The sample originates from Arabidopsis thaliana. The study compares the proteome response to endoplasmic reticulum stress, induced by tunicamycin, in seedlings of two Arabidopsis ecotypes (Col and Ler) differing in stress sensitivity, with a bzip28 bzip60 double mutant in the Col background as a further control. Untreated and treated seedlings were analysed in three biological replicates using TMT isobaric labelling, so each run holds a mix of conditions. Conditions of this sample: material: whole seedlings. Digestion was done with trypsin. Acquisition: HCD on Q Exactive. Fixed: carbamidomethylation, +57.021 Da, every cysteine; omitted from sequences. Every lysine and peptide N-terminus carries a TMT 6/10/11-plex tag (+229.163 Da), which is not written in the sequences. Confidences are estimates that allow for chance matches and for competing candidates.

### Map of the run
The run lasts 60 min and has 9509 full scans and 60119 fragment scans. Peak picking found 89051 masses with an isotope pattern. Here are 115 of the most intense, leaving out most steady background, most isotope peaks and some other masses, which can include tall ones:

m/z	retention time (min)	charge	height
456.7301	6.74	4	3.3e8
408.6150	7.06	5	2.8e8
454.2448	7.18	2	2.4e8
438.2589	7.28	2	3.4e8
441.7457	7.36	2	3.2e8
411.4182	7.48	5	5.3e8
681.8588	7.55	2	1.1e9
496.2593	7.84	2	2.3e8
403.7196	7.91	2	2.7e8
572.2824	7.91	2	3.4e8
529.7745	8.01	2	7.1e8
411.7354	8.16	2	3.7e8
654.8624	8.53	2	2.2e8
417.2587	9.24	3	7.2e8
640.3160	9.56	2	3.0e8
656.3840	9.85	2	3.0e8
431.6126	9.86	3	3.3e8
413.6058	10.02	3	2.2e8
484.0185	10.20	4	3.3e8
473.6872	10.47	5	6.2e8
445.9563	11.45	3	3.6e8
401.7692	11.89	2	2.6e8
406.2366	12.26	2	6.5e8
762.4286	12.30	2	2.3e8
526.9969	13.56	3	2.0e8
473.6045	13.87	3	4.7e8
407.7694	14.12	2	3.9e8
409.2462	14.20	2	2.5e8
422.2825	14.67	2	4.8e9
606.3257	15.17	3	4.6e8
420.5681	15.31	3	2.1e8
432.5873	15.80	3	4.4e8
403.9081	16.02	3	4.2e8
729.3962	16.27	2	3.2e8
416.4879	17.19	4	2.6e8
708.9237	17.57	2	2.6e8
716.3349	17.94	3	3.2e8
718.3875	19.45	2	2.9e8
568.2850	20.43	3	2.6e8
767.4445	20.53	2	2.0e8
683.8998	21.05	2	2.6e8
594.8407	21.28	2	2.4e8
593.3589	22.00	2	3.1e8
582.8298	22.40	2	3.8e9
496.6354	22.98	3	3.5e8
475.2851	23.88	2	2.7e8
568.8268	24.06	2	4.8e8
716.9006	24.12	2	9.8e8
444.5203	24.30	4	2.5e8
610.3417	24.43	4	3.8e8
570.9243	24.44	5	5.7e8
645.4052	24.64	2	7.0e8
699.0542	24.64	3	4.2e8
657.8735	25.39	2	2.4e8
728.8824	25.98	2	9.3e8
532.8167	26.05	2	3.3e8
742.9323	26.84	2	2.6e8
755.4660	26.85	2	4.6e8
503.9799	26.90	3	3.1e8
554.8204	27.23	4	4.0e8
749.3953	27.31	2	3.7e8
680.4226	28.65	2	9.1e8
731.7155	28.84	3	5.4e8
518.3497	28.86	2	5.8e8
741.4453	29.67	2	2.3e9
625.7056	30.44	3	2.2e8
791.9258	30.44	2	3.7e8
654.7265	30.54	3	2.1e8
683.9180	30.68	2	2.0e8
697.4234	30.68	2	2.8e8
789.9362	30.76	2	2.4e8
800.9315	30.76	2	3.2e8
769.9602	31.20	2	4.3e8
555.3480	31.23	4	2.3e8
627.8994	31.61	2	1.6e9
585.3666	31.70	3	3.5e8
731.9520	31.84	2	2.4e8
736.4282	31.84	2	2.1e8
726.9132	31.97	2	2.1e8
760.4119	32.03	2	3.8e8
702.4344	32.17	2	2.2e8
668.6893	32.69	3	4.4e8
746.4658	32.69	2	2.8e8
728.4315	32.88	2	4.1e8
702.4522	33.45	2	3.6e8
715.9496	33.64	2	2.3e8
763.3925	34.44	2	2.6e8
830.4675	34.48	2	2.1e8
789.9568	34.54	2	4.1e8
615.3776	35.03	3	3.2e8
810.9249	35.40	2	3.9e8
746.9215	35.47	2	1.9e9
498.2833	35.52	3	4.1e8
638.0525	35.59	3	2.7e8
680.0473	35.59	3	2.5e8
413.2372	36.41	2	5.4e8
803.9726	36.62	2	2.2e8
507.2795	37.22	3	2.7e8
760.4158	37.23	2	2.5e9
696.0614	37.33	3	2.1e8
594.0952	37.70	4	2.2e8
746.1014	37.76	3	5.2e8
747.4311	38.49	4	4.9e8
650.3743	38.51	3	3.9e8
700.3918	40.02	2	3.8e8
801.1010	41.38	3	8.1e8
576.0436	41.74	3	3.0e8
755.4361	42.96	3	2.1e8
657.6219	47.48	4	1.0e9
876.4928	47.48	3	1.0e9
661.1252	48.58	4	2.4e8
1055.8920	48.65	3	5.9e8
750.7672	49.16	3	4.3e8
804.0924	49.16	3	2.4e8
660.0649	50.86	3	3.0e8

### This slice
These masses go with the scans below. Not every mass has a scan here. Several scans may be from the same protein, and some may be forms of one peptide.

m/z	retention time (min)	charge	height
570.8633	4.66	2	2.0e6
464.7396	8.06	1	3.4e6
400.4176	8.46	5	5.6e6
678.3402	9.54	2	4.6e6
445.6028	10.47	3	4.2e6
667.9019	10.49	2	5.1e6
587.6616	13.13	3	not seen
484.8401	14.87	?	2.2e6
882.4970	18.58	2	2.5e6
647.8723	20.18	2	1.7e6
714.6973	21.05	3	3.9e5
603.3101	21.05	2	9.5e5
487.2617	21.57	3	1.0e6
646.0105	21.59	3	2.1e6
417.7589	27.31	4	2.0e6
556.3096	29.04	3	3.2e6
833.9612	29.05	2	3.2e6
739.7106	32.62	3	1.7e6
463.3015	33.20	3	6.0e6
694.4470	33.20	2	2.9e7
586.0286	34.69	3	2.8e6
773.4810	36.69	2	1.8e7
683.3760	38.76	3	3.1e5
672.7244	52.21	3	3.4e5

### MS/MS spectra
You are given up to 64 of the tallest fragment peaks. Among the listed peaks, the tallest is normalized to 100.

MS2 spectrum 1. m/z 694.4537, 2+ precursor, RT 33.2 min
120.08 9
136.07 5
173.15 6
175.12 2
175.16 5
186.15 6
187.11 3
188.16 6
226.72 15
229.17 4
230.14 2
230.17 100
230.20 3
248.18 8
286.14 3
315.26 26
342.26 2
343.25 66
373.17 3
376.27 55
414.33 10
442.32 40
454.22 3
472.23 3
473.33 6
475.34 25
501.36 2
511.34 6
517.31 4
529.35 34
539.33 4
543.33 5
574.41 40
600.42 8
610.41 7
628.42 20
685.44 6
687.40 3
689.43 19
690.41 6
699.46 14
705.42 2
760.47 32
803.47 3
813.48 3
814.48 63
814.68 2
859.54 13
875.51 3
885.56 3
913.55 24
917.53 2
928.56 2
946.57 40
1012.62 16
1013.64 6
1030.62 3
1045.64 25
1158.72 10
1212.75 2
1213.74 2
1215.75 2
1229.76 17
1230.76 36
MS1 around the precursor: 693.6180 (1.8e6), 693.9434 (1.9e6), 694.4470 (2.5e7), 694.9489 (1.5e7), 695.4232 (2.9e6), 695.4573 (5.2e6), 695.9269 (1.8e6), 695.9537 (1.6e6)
Best match: LVSVADVVK (fairly confident)
Identified fragments: 230.17: intact tag, 343.25: b1, 814.48: b6, 376.27: y1, 442.32: b2, 946.57: y7, 574.41: y3, 529.35: b3, 760.47: y5, 315.26: a1, 475.34: y2, 1045.64: y8, 913.55: b7, 628.42: b4, 689.43: y4, 1012.62: b8, 699.46: b5, 859.54: y6, 414.33: a2, 600.42: a4, 610.41: b4-H2O, 685.44: precursor-H2O^2+, 1013.64: b8 iso1, 511.34: b3-H2O, 286.14: VAD internal, 373.17: SVAD internal, 885.56: a7, 187.11: VS internal, 928.56: y7-H2O, 501.36: a3

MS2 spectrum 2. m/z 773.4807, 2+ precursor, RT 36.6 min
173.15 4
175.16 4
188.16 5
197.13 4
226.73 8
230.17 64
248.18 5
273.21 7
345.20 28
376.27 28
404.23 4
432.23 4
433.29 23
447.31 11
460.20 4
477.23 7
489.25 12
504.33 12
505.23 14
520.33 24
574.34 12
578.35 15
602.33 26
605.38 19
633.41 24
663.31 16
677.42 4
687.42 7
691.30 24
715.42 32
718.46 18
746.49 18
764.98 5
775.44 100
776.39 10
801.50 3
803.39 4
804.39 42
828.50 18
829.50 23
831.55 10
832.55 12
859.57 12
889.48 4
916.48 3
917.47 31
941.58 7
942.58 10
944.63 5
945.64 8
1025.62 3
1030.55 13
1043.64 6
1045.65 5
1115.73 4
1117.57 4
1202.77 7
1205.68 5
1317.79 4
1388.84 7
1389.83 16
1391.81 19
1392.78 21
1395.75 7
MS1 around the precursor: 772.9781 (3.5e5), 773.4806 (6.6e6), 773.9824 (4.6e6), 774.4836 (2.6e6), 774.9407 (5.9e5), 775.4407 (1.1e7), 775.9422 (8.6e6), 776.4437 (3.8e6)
Best match: DSGLLILTAGK (confident)
Identified fragments: 230.17: intact tag, 715.42: b5, 345.20: b1, 376.27: y1, 602.33: b4, 433.29: y2, 605.38: y4, 718.46: y5, 828.50: b6, 574.34: a4, 489.25: b3, 504.33: y3, 831.55: y6, 941.58: b7, 687.42: a5, 944.63: y7, 432.23: b2, 404.23: a2

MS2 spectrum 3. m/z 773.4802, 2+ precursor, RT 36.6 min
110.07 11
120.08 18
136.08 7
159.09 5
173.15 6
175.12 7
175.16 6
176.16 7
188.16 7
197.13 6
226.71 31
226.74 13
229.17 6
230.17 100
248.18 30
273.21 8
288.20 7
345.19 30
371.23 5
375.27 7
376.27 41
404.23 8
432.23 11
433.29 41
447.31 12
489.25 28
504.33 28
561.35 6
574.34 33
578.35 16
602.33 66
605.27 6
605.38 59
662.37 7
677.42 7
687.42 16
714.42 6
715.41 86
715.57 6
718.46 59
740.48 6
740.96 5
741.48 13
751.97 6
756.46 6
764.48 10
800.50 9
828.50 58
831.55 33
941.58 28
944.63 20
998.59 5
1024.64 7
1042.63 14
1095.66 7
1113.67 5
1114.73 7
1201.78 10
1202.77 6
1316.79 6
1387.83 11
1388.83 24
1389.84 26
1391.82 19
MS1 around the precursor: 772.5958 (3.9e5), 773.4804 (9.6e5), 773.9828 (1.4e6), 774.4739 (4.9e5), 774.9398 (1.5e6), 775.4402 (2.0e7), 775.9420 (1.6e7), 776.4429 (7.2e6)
Same precursor as scan 2 and at about the same time. The peaks in common include scan 2's b7, y1, y2, y3, y4, y5, y6 and y7.
Best match: DSGLLILTAGK (confident)
Identified fragments: 230.17: intact tag, 715.41: b5, 602.33: b4, 605.38: y4, 718.46: y5, 828.50: b6, 376.27: y1, 433.29: y2, 831.55: y6, 574.34: a4, 345.19: b1, 489.25: b3, 504.33: y3, 941.58: b7, 944.63: y7, 687.42: a5, 1042.63: b8, 432.23: b2, 764.48: precursor-H2O^2+, 800.50: a6, 404.23: a2, 1095.66: b9-H2O, 1114.73: y9, 1113.67: b9, 371.23: SGLL internal

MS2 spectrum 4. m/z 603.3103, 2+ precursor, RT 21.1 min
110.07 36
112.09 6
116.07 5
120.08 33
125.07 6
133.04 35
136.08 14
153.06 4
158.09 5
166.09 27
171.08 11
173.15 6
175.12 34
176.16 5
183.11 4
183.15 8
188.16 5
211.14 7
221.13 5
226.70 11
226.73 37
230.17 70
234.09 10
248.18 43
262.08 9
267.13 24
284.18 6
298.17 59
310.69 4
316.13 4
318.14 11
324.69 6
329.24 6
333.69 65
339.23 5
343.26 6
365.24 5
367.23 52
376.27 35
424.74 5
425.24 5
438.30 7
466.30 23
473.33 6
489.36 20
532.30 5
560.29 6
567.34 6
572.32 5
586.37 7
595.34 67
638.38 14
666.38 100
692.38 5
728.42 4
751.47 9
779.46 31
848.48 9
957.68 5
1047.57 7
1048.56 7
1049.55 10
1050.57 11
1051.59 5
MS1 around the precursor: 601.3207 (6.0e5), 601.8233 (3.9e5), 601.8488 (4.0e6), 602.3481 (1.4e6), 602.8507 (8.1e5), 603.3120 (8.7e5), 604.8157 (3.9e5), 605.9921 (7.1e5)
Best match: HVEALCTF (confident)
Identified fragments: 666.38: b4, 230.17: intact tag, 595.34: b3, 333.69: b4^2+, 367.23: b1, 110.07: immonium H, 133.04: immonium C(cam), 120.08: immonium F, 779.46: b5, 166.09: y1, 267.13: y2, 466.30: b2, 638.38: a4, 234.09: CT-CO internal, 751.47: a5, 262.08: CT internal, 438.30: a2, 567.34: a3, 324.69: b4-H2O^2+, 339.23: a1

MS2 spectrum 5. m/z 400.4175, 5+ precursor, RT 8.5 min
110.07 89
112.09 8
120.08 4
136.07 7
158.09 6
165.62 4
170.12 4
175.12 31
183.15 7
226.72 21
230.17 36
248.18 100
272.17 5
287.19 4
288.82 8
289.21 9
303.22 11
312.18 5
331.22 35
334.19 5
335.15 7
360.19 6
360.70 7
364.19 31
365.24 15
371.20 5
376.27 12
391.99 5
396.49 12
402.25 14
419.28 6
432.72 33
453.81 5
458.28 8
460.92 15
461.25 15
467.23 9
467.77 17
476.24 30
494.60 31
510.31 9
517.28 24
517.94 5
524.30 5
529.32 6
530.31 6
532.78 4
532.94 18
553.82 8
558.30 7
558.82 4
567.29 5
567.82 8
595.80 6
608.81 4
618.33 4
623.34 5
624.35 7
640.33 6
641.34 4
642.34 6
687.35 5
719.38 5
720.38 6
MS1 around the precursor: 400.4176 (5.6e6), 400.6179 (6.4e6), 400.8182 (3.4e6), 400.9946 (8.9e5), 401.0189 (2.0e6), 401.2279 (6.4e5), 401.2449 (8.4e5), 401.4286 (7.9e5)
Best match: unknown

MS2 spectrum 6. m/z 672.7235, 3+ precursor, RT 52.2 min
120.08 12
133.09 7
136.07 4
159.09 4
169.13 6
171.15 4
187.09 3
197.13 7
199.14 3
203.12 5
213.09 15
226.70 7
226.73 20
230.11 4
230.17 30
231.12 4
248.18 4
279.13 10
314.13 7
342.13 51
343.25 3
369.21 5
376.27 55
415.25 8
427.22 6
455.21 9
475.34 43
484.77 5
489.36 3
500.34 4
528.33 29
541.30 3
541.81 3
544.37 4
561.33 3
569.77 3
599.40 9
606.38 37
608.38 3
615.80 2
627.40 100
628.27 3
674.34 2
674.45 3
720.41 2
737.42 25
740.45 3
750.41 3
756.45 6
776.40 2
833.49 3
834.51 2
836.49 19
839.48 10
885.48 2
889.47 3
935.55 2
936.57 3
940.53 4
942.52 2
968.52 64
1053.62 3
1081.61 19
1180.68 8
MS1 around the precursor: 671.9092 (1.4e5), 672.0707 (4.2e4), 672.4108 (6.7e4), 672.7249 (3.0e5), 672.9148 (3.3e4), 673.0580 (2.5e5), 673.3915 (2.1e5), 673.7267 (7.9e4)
Best match: GQLVPDEIVVMMVK (confident)
Identified fragments: 627.40: b4, 968.52: b7, 376.27: y1, 342.13: PDE internal, 475.34: y2, 606.38: y3, 230.17: intact tag, 528.33: b3, 737.42: y4, 836.49: y5, 1081.61: b8, 213.09: PD internal, 839.48: b6, 455.21: PDEI internal, 599.40: a4, 415.25: b2, 1180.68: b9, 197.13: VP internal, 169.13: VP-CO internal, 369.21: y4^2+, 203.12: VM-CO internal, 231.12: VM internal, 940.53: a7, 500.34: a3, 171.15: VV-CO internal, 199.14: VV internal, 936.57: y6 iso1, 1053.62: a8, 935.55: y6

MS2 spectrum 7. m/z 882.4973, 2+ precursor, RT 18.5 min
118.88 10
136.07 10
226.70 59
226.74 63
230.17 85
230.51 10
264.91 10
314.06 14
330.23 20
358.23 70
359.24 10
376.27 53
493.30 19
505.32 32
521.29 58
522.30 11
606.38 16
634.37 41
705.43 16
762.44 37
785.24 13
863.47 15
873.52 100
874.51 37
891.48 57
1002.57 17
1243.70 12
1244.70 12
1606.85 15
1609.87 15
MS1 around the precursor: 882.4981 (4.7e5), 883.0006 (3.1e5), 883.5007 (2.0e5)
Best match: QYIQEPATVEK (confident)
Identified fragments: 873.52: y6, 230.17: intact tag, 358.23: b1, 521.29: b2, 891.48: b5, 376.27: y1, 634.37: b3, 874.51: y6 iso1, 762.44: b4, 505.32: y2, 330.23: a1, 493.30: a2, 1002.57: y7, 606.38: a3, 705.43: y4, 863.47: a5, 1244.70: y9 iso1, 1243.70: y9, 522.30: b2 iso1, 136.07: immonium Y, 359.24: y1-NH3

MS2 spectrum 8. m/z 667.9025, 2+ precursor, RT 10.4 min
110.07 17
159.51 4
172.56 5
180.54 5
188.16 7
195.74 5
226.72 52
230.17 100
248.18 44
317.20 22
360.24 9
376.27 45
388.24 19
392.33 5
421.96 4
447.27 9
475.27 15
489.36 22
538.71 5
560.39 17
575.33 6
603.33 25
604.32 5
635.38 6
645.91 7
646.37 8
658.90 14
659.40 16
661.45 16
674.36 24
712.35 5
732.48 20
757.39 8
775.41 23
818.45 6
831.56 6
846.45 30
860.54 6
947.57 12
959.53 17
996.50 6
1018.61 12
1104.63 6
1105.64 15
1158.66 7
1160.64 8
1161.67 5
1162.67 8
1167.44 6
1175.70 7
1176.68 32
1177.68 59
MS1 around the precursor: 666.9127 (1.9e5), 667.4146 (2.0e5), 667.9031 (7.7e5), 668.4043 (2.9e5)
Best match: SASQATALK (confident)
Identified fragments: 230.17: intact tag, 376.27: y1, 846.45: b7, 603.33: b4, 674.36: b5, 775.41: b6, 489.36: y2, 317.20: b1, 732.48: y5, 388.24: b2, 560.39: y3, 959.53: b8, 661.45: y4, 659.40: precursor-NH3^2+, 475.27: b3, 658.90: precursor-H2O^2+, 1018.61: y8, 947.57: y7, 360.24: a2, 447.27: a3, 757.39: b6-H2O, 646.37: a5, 575.33: a4, 860.54: y6, 818.45: a7

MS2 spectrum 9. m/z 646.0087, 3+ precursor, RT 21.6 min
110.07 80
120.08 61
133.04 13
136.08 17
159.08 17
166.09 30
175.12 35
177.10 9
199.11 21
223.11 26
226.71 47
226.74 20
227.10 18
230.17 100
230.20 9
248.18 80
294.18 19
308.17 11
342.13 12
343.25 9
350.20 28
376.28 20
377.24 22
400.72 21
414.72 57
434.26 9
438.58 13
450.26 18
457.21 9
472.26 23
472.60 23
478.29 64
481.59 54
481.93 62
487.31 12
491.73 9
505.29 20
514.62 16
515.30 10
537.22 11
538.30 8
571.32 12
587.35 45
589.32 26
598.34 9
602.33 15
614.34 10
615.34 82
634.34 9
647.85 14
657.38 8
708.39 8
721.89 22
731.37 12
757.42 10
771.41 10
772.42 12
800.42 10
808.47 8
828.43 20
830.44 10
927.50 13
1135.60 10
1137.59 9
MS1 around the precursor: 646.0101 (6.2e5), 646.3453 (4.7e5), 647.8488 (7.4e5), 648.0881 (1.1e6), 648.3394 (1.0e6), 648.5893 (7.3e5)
Best match: FTHPEDKEVATGF (confident)
Identified fragments: 230.17: intact tag, 615.34: b3, 110.07: immonium H, 478.29: b2, 120.08: immonium F, 587.35: a3, 166.09: y1, 223.11: y2, 377.24: b1, 721.89: b8^2+, 828.43: PEDKE internal, 602.33: EDK internal, 927.50: PEDKEV internal, 342.13: PED internal, 731.37: EDKE internal, 308.17: b3^2+, 771.41: b9^2+

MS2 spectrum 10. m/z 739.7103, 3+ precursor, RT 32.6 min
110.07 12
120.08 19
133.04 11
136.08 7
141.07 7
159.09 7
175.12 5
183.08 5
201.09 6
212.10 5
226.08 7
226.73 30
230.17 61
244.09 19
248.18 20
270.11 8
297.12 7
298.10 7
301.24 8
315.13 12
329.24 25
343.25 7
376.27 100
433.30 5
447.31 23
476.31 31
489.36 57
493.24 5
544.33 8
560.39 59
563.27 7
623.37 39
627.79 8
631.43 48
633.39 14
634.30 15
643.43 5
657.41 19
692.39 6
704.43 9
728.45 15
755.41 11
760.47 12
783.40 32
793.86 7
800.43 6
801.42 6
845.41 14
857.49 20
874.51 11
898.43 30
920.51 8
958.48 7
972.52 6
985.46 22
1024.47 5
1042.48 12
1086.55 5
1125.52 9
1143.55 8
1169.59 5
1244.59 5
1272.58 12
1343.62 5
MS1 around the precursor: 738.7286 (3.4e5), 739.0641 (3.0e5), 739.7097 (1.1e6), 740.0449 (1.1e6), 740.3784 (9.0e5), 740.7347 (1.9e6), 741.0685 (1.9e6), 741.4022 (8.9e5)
Best match: VFFCN(+0.98)SGTEANEAAIK (confident)
Identified fragments: 376.27: y1, 230.17: intact tag, 560.39: y3, 489.36: y2, 631.43: y4, 623.37: b3, 783.40: b4, 476.31: b2, 898.43: b5, 329.24: b1, 985.46: b6, 857.49: y6-NH3, 120.08: immonium F, 244.09: NE internal, 1042.48: b7, 760.47: y5, 315.13: EAN internal, 1272.58: b9, 874.51: y6, 755.41: a4, 133.04: immonium C(cam), 1125.52: b8-H2O, 301.24: a1, 1143.55: b8, 226.08: NE-H2O internal, 297.12: EAN-H2O internal, 201.09: EA internal, 1244.59: a9, 183.08: EA-H2O internal, 1024.47: b7-H2O, 1343.62: b10

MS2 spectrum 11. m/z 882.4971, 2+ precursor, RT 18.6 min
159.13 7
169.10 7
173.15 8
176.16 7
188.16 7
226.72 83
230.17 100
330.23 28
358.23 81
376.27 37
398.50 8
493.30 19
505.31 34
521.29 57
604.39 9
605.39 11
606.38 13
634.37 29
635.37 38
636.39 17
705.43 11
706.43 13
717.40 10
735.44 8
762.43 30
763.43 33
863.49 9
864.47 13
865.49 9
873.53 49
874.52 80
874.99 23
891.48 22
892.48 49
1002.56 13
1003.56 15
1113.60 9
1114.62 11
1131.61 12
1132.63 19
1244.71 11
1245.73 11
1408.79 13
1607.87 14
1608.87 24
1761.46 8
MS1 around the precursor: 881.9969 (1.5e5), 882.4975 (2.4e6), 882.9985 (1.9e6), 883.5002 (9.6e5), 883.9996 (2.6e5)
The same precursor as scan 7 and at about the same time. The peaks in common include that scan's b3, b4, b5, y1, y2, y4, y6 and y7.
Best match: QYIQEPATVEK (confident)
Identified fragments: 230.17: intact tag, 358.23: b1, 521.29: b2, 873.53: y6, 376.27: y1, 505.31: y2, 762.43: b4, 634.37: b3, 330.23: a1, 891.48: b5, 493.30: a2, 1003.56: y7 iso1, 1002.56: y7, 606.38: a3, 705.43: y4, 1113.60: y8-NH3, 604.39: y3

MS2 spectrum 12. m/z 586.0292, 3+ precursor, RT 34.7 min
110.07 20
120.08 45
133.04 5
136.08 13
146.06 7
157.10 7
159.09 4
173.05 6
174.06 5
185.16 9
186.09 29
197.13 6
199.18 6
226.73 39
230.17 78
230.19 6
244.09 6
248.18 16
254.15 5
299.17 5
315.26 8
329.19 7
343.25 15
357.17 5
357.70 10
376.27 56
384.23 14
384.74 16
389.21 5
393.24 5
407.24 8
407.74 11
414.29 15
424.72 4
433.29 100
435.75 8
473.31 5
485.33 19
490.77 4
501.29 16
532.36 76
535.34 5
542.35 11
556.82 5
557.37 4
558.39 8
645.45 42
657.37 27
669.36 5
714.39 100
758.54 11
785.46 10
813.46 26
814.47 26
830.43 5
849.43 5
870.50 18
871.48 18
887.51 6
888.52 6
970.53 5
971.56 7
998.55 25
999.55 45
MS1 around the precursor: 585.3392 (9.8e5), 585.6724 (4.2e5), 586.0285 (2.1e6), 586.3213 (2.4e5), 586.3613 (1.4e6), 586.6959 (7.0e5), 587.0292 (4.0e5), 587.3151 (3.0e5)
Best match: IAAGN(+0.98)GVGQILVGK (confident)
Identified fragments: 714.39: b6, 433.29: y2, 230.17: intact tag, 532.36: y3, 376.27: y1, 645.45: y4, 186.09: GQ internal, 657.37: b5, 814.47: b7 iso1, 813.46: b7, 998.55: b9, 485.33: b3, 343.25: b1, 414.29: b2, 542.35: b4, 785.46: a7, 315.26: a1, 157.10: GV internal, 244.09: AGN(+0.98) internal, 173.05: GN(+0.98) internal, 299.17: GQI internal

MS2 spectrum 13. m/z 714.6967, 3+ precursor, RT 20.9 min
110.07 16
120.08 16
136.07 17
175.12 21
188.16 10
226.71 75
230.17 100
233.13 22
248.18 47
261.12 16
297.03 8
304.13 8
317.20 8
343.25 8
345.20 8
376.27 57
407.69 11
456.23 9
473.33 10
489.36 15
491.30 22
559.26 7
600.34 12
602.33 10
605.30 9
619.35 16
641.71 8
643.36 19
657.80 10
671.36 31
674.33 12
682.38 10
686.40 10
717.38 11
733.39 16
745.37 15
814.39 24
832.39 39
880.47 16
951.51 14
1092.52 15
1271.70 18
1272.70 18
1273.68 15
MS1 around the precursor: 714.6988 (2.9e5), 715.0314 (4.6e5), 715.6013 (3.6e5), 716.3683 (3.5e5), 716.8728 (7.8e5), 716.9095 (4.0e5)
Best match: SQNN(+0.98)ASPYVAFNQDK (tentative); SQN(+0.98)NASPYVAFNQDK (tentative); SQ(+0.98)NNASPYVAFNQDK (doubtful)
Identified fragments, assuming the first: 230.17: intact tag, 376.27: y1, 832.39: b6, 814.39: b6-H2O, 491.30: y2, 136.07: immonium Y, 120.08: immonium F, 880.47: y5, 1092.52: b8, 745.37: b5, 951.51: y6, 674.33: b4, 717.38: a5, 602.33: y3-NH3, 317.20: b1

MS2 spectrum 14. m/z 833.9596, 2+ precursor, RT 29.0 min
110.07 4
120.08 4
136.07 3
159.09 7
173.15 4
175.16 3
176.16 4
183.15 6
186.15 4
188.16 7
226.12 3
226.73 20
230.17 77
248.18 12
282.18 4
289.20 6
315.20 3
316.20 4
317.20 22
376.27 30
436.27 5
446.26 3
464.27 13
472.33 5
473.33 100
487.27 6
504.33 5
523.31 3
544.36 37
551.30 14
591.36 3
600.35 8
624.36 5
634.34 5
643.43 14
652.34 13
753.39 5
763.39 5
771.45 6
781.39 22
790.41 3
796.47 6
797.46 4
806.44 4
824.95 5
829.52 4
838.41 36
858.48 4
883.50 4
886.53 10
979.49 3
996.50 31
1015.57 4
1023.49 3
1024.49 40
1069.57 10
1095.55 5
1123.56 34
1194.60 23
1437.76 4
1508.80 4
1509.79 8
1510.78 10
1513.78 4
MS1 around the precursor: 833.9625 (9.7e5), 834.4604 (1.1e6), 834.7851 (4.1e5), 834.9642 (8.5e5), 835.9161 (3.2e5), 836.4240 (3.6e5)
Best match: SFSTEGWVAPK (confident)
Identified fragments: 473.33: y2, 230.17: intact tag, 1024.49: b7, 544.36: y3, 838.41: b6, 1123.56: b8, 996.50: a7, 376.27: y1, 1194.60: b9, 781.39: b5, 317.20: b1, 643.43: y4, 551.30: b3, 464.27: b2, 652.34: b4, 886.53: y6, 159.09: immonium W, 289.20: a1, 753.39: a5, 436.27: a2, 1095.55: a8, 634.34: b4-H2O, 824.95: precursor-H2O^2+, 624.36: a4, 1015.57: y7, 829.52: y5, 120.08: immonium F, 523.31: a3, 446.26: b2-H2O

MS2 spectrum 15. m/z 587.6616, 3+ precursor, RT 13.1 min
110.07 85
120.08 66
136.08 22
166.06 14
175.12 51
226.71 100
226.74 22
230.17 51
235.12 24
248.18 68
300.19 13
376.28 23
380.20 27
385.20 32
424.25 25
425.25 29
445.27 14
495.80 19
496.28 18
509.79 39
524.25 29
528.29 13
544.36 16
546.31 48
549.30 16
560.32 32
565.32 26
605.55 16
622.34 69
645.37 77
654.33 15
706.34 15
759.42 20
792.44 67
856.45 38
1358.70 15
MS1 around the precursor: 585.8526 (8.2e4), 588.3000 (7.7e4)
Best match: NTTVFLPHGPGHVR (confident)
Identified fragments: 110.07: immonium H, 645.37: b4, 622.34: y6, 792.44: b5, 120.08: immonium F, 175.12: y1, 230.17: intact tag, 546.31: b3, 856.45: y8, 380.20: y7^2+, 565.32: y5, 235.12: PH internal, 759.42: y7, 445.27: b2, 528.29: b3-H2O

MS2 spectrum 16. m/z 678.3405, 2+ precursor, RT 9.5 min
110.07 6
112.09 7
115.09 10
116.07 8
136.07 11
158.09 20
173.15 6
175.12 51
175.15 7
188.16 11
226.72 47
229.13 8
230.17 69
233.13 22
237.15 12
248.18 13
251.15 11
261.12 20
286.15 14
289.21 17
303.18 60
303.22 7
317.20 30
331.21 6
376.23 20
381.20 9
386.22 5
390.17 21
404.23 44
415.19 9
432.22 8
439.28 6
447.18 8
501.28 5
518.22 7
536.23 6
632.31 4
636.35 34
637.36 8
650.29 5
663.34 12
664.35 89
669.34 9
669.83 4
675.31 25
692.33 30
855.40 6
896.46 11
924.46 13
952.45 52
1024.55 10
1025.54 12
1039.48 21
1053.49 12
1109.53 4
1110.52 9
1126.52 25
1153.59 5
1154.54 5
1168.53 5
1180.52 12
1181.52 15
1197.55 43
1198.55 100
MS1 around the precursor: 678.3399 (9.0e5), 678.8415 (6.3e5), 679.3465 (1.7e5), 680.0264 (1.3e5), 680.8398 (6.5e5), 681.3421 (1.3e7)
Best match: SSPYPYEGAR (confident)
Identified fragments: 664.35: b4, 230.17: intact tag, 303.18: y3, 952.45: y8, 175.12: y1, 404.23: b2, 636.35: a4, 317.20: b1, 692.33: y6, 675.31: y6-NH3, 233.13: PY-CO internal, 1039.48: y9, 390.17: PYE internal, 261.12: PY internal, 376.23: a2, 158.09: y1-NH3, 289.21: a1, 286.15: y3-NH3, 924.46: b6, 1053.49: b7, 896.46: a6, 136.07: immonium Y, 1110.52: b8, 669.34: precursor-H2O^2+, 415.19: y4-NH3, 447.18: PYEG internal, 229.13: y2-NH3, 432.22: y4, 637.36: a4 iso1, 112.09: immonium R-NH3, 518.22: PYEGA internal, 855.40: y7, 386.22: b2-H2O, 501.28: b3, 650.29: PYPYE internal, 669.83: precursor-NH3^2+

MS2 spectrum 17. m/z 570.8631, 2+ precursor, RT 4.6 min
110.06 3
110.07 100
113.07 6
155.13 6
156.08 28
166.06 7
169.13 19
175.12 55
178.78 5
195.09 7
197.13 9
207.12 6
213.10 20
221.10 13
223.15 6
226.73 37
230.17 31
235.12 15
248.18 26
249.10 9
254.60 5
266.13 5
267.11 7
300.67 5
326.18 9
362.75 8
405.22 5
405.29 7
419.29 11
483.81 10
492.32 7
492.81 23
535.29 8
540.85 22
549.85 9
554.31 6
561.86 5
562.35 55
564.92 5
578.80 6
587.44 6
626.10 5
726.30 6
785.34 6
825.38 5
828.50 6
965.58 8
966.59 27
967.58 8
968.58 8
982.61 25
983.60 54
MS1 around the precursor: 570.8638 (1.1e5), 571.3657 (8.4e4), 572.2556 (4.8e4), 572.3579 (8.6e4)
Best match: not identified

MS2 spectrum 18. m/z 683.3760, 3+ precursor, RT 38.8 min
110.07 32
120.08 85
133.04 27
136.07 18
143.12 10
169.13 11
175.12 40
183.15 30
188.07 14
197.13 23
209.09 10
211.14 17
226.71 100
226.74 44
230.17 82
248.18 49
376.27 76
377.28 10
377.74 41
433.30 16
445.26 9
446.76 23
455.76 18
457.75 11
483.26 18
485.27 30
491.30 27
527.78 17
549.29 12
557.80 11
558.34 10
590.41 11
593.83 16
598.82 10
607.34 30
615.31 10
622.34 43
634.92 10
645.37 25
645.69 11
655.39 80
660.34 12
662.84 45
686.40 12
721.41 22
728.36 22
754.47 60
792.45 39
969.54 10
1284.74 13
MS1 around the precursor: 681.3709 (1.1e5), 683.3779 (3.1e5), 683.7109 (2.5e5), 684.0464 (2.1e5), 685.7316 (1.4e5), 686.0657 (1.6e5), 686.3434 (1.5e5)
Best match: AGSPLVCSAAIAVMDK (confident)
Identified fragments: 230.17: intact tag, 655.39: b5, 376.27: y1, 754.47: b6, 622.34: y3, 792.45: y5, 133.04: immonium C(cam), 491.30: y2, 721.41: y4, 377.28: y1 iso1, 445.26: b3

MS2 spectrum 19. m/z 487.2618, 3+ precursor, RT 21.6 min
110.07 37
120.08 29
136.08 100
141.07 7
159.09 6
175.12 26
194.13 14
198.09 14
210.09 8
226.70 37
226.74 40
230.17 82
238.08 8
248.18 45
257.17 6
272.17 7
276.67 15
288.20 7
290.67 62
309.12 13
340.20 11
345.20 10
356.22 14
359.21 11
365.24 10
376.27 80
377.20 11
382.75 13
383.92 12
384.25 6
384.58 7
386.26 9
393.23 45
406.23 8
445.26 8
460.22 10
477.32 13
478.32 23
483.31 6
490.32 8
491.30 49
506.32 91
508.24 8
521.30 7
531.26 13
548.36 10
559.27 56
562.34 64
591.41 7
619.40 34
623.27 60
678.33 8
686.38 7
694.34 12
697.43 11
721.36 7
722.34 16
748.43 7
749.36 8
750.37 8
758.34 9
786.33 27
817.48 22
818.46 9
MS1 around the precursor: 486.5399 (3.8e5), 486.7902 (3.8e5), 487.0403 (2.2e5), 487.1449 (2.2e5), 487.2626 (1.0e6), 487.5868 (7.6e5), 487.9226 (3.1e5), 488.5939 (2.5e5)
Best match: not identified

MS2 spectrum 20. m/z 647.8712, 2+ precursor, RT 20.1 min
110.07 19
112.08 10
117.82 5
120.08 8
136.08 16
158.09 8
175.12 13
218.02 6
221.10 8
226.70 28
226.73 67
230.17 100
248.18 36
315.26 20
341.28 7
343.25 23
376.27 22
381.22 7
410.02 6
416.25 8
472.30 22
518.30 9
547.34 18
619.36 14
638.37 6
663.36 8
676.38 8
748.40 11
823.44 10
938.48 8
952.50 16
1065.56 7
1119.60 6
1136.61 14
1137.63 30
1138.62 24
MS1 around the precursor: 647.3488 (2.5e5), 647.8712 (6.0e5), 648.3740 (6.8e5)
Best match: IFGEDAGK (leaning)
Identified fragments: 230.17: intact tag, 343.25: b1, 376.27: y1, 472.30: b2-H2O, 315.26: a1, 547.34: b3, 952.50: y7, 619.36: y4, 748.40: y5, 120.08: immonium F, 676.38: b4

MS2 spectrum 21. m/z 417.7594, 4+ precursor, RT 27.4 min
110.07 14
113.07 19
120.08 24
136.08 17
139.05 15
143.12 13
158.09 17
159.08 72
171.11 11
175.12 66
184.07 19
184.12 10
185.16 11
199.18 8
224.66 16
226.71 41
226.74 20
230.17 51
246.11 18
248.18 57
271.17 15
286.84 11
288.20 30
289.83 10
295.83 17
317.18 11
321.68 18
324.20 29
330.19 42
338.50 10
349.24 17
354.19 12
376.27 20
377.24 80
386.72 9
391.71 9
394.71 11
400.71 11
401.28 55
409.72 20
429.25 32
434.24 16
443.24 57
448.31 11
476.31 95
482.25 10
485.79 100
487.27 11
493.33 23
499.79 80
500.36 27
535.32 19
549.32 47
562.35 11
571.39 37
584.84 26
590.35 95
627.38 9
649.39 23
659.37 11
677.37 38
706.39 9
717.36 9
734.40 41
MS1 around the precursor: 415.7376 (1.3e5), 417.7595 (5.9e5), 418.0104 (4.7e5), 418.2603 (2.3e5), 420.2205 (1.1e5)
Best match: HDEKTVVLIR (fairly confident)
Identified fragments: 175.12: y1, 401.28: y3, 230.17: intact tag, 288.20: y2, 500.36: y4, 584.84: b6^2+, 158.09: y1-NH3, 271.17: y2-NH3, 110.07: immonium H, 482.25: b2, 184.12: b1^2+

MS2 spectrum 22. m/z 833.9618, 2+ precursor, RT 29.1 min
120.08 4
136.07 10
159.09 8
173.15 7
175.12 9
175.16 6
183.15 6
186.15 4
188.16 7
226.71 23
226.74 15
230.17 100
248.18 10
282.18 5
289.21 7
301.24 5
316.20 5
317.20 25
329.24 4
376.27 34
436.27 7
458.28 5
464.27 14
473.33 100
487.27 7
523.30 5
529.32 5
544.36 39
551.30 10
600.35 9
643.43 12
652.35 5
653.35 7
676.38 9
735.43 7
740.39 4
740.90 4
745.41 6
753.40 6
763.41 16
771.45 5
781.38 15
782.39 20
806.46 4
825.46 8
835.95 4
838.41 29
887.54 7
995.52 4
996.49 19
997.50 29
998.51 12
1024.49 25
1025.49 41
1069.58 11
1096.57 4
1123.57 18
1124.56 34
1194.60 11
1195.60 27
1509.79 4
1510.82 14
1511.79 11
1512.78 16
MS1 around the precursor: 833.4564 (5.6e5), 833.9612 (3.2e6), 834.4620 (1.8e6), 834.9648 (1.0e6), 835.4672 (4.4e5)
The same precursor as scan 14 and at about the same time. Shared peaks include scan 14's b6, b7, b8, b9, y1, y2, y3 and y4.
Best match: SFSTEGWVAPK (confident)
Identified fragments: 230.17: intact tag, 473.33: y2, 544.36: y3, 376.27: y1, 838.41: b6, 317.20: b1, 1024.49: b7, 996.49: a7, 1123.57: b8, 781.38: b5, 464.27: b2, 643.43: y4, 1194.60: b9, 551.30: b3, 159.09: immonium W, 825.46: precursor-NH3^2+, 289.21: a1, 436.27: a2, 753.40: a5, 523.30: a3, 652.35: b4, 120.08: immonium F

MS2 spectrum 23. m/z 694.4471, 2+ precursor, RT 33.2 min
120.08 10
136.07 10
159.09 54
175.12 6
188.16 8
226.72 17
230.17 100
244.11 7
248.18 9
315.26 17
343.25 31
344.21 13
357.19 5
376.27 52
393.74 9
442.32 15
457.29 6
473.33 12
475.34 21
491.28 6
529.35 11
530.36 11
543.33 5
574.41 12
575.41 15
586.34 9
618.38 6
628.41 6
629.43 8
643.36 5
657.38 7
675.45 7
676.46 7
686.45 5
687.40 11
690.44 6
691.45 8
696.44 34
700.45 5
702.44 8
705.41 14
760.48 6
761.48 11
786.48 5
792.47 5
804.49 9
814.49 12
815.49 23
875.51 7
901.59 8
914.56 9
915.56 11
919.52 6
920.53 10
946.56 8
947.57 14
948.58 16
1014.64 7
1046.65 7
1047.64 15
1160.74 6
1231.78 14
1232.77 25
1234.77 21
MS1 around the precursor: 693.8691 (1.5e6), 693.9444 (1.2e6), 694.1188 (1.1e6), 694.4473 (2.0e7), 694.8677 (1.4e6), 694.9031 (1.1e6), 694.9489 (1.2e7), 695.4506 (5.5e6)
The same precursor as scan 1 and at about the same time. Recurring here: scan 1's b3, b4, b6, y1, y2, y3, y5 and y7.
Best match: LVSVADVVK (confident)
Identified fragments: 230.17: intact tag, 376.27: y1, 343.25: b1, 475.34: y2, 315.26: a1, 442.32: b2, 574.41: y3, 814.49: b6, 529.35: b3, 946.56: y7, 628.41: b4, 760.48: y5

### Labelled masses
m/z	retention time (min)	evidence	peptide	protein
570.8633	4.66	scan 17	unlabelled	-
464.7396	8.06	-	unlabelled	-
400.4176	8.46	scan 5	unlabelled	-
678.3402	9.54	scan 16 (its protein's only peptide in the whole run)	SSPYPYEGAR	PDIL2-3 (rests on one peptide)
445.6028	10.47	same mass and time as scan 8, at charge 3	SASQATALK	At5g47840
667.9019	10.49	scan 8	SASQATALK	At5g47840
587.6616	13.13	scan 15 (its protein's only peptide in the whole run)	NTTVFLPHGPGHVR	HIR4 (rests on one peptide)
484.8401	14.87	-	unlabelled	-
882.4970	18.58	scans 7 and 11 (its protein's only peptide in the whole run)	QYIQEPATVEK	Mitochondrial ATP synthase subunit G protein (A0A5S9XWZ1) (rests on one peptide)
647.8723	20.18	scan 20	IFGEDAGK (uncertain)	HAT, if the peptide is right
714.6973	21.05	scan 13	SQNN(+0.98)ASPYVAFNQDK (site uncertain)	HAT
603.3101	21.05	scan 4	HVEALCTF	HAT
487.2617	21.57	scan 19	unlabelled	-
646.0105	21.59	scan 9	FTHPEDKEVATGF	WIN1
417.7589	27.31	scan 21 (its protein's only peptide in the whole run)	HDEKTVVLIR	Replication protein A1-like protein (Q9FHV9) (rests on one peptide)
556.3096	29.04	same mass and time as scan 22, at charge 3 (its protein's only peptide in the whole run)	SFSTEGWVAPK	KAS2 (rests on one peptide)
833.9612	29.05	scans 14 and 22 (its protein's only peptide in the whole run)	SFSTEGWVAPK	KAS2 (rests on one peptide)
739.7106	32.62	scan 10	VFFCN(+0.98)SGTEANEAAIK	WIN1
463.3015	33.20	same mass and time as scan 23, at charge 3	LVSVADVVK	PGMP
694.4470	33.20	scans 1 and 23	LVSVADVVK	PGMP
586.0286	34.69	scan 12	IAAGN(+0.98)GVGQILVGK	PGMP
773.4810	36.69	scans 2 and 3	DSGLLILTAGK	WIN1
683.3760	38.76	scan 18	AGSPLVCSAAIAVMDK	WIN1
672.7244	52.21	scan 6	GQLVPDEIVVMMVK	At5g47840

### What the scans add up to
- Scans 1, 12 and 23: 2 peptides of Phosphoglucomutase, chloroplastic (PGMP, Q9SCY0). These scans cover residues 141-154 and 472-480 of its 623 residues.
- Scans 2, 3, 9, 10 and 18: 4 peptides of Acetylornithine aminotransferase, chloroplastic/mitochondrial (WIN1, Q9M8M7). These scans cover residues 154-169, 177-189, 342-357 and 415-425 of its 457 residues.
- Scans 4 and 13: 2 peptides of Zinc finger BED domain-containing protein DAYSLEEPER (HAT, Q9M2N5). These scans cover residues 150-164 and 437-444 of its 696 residues. Scan 20 may belong here too.
- Scans 6 and 8: 2 peptides of Adenylate kinase 2, chloroplastic (At5g47840, Q9FIJ7). These scans cover residues 120-133 and 154-162 of its 283 residues.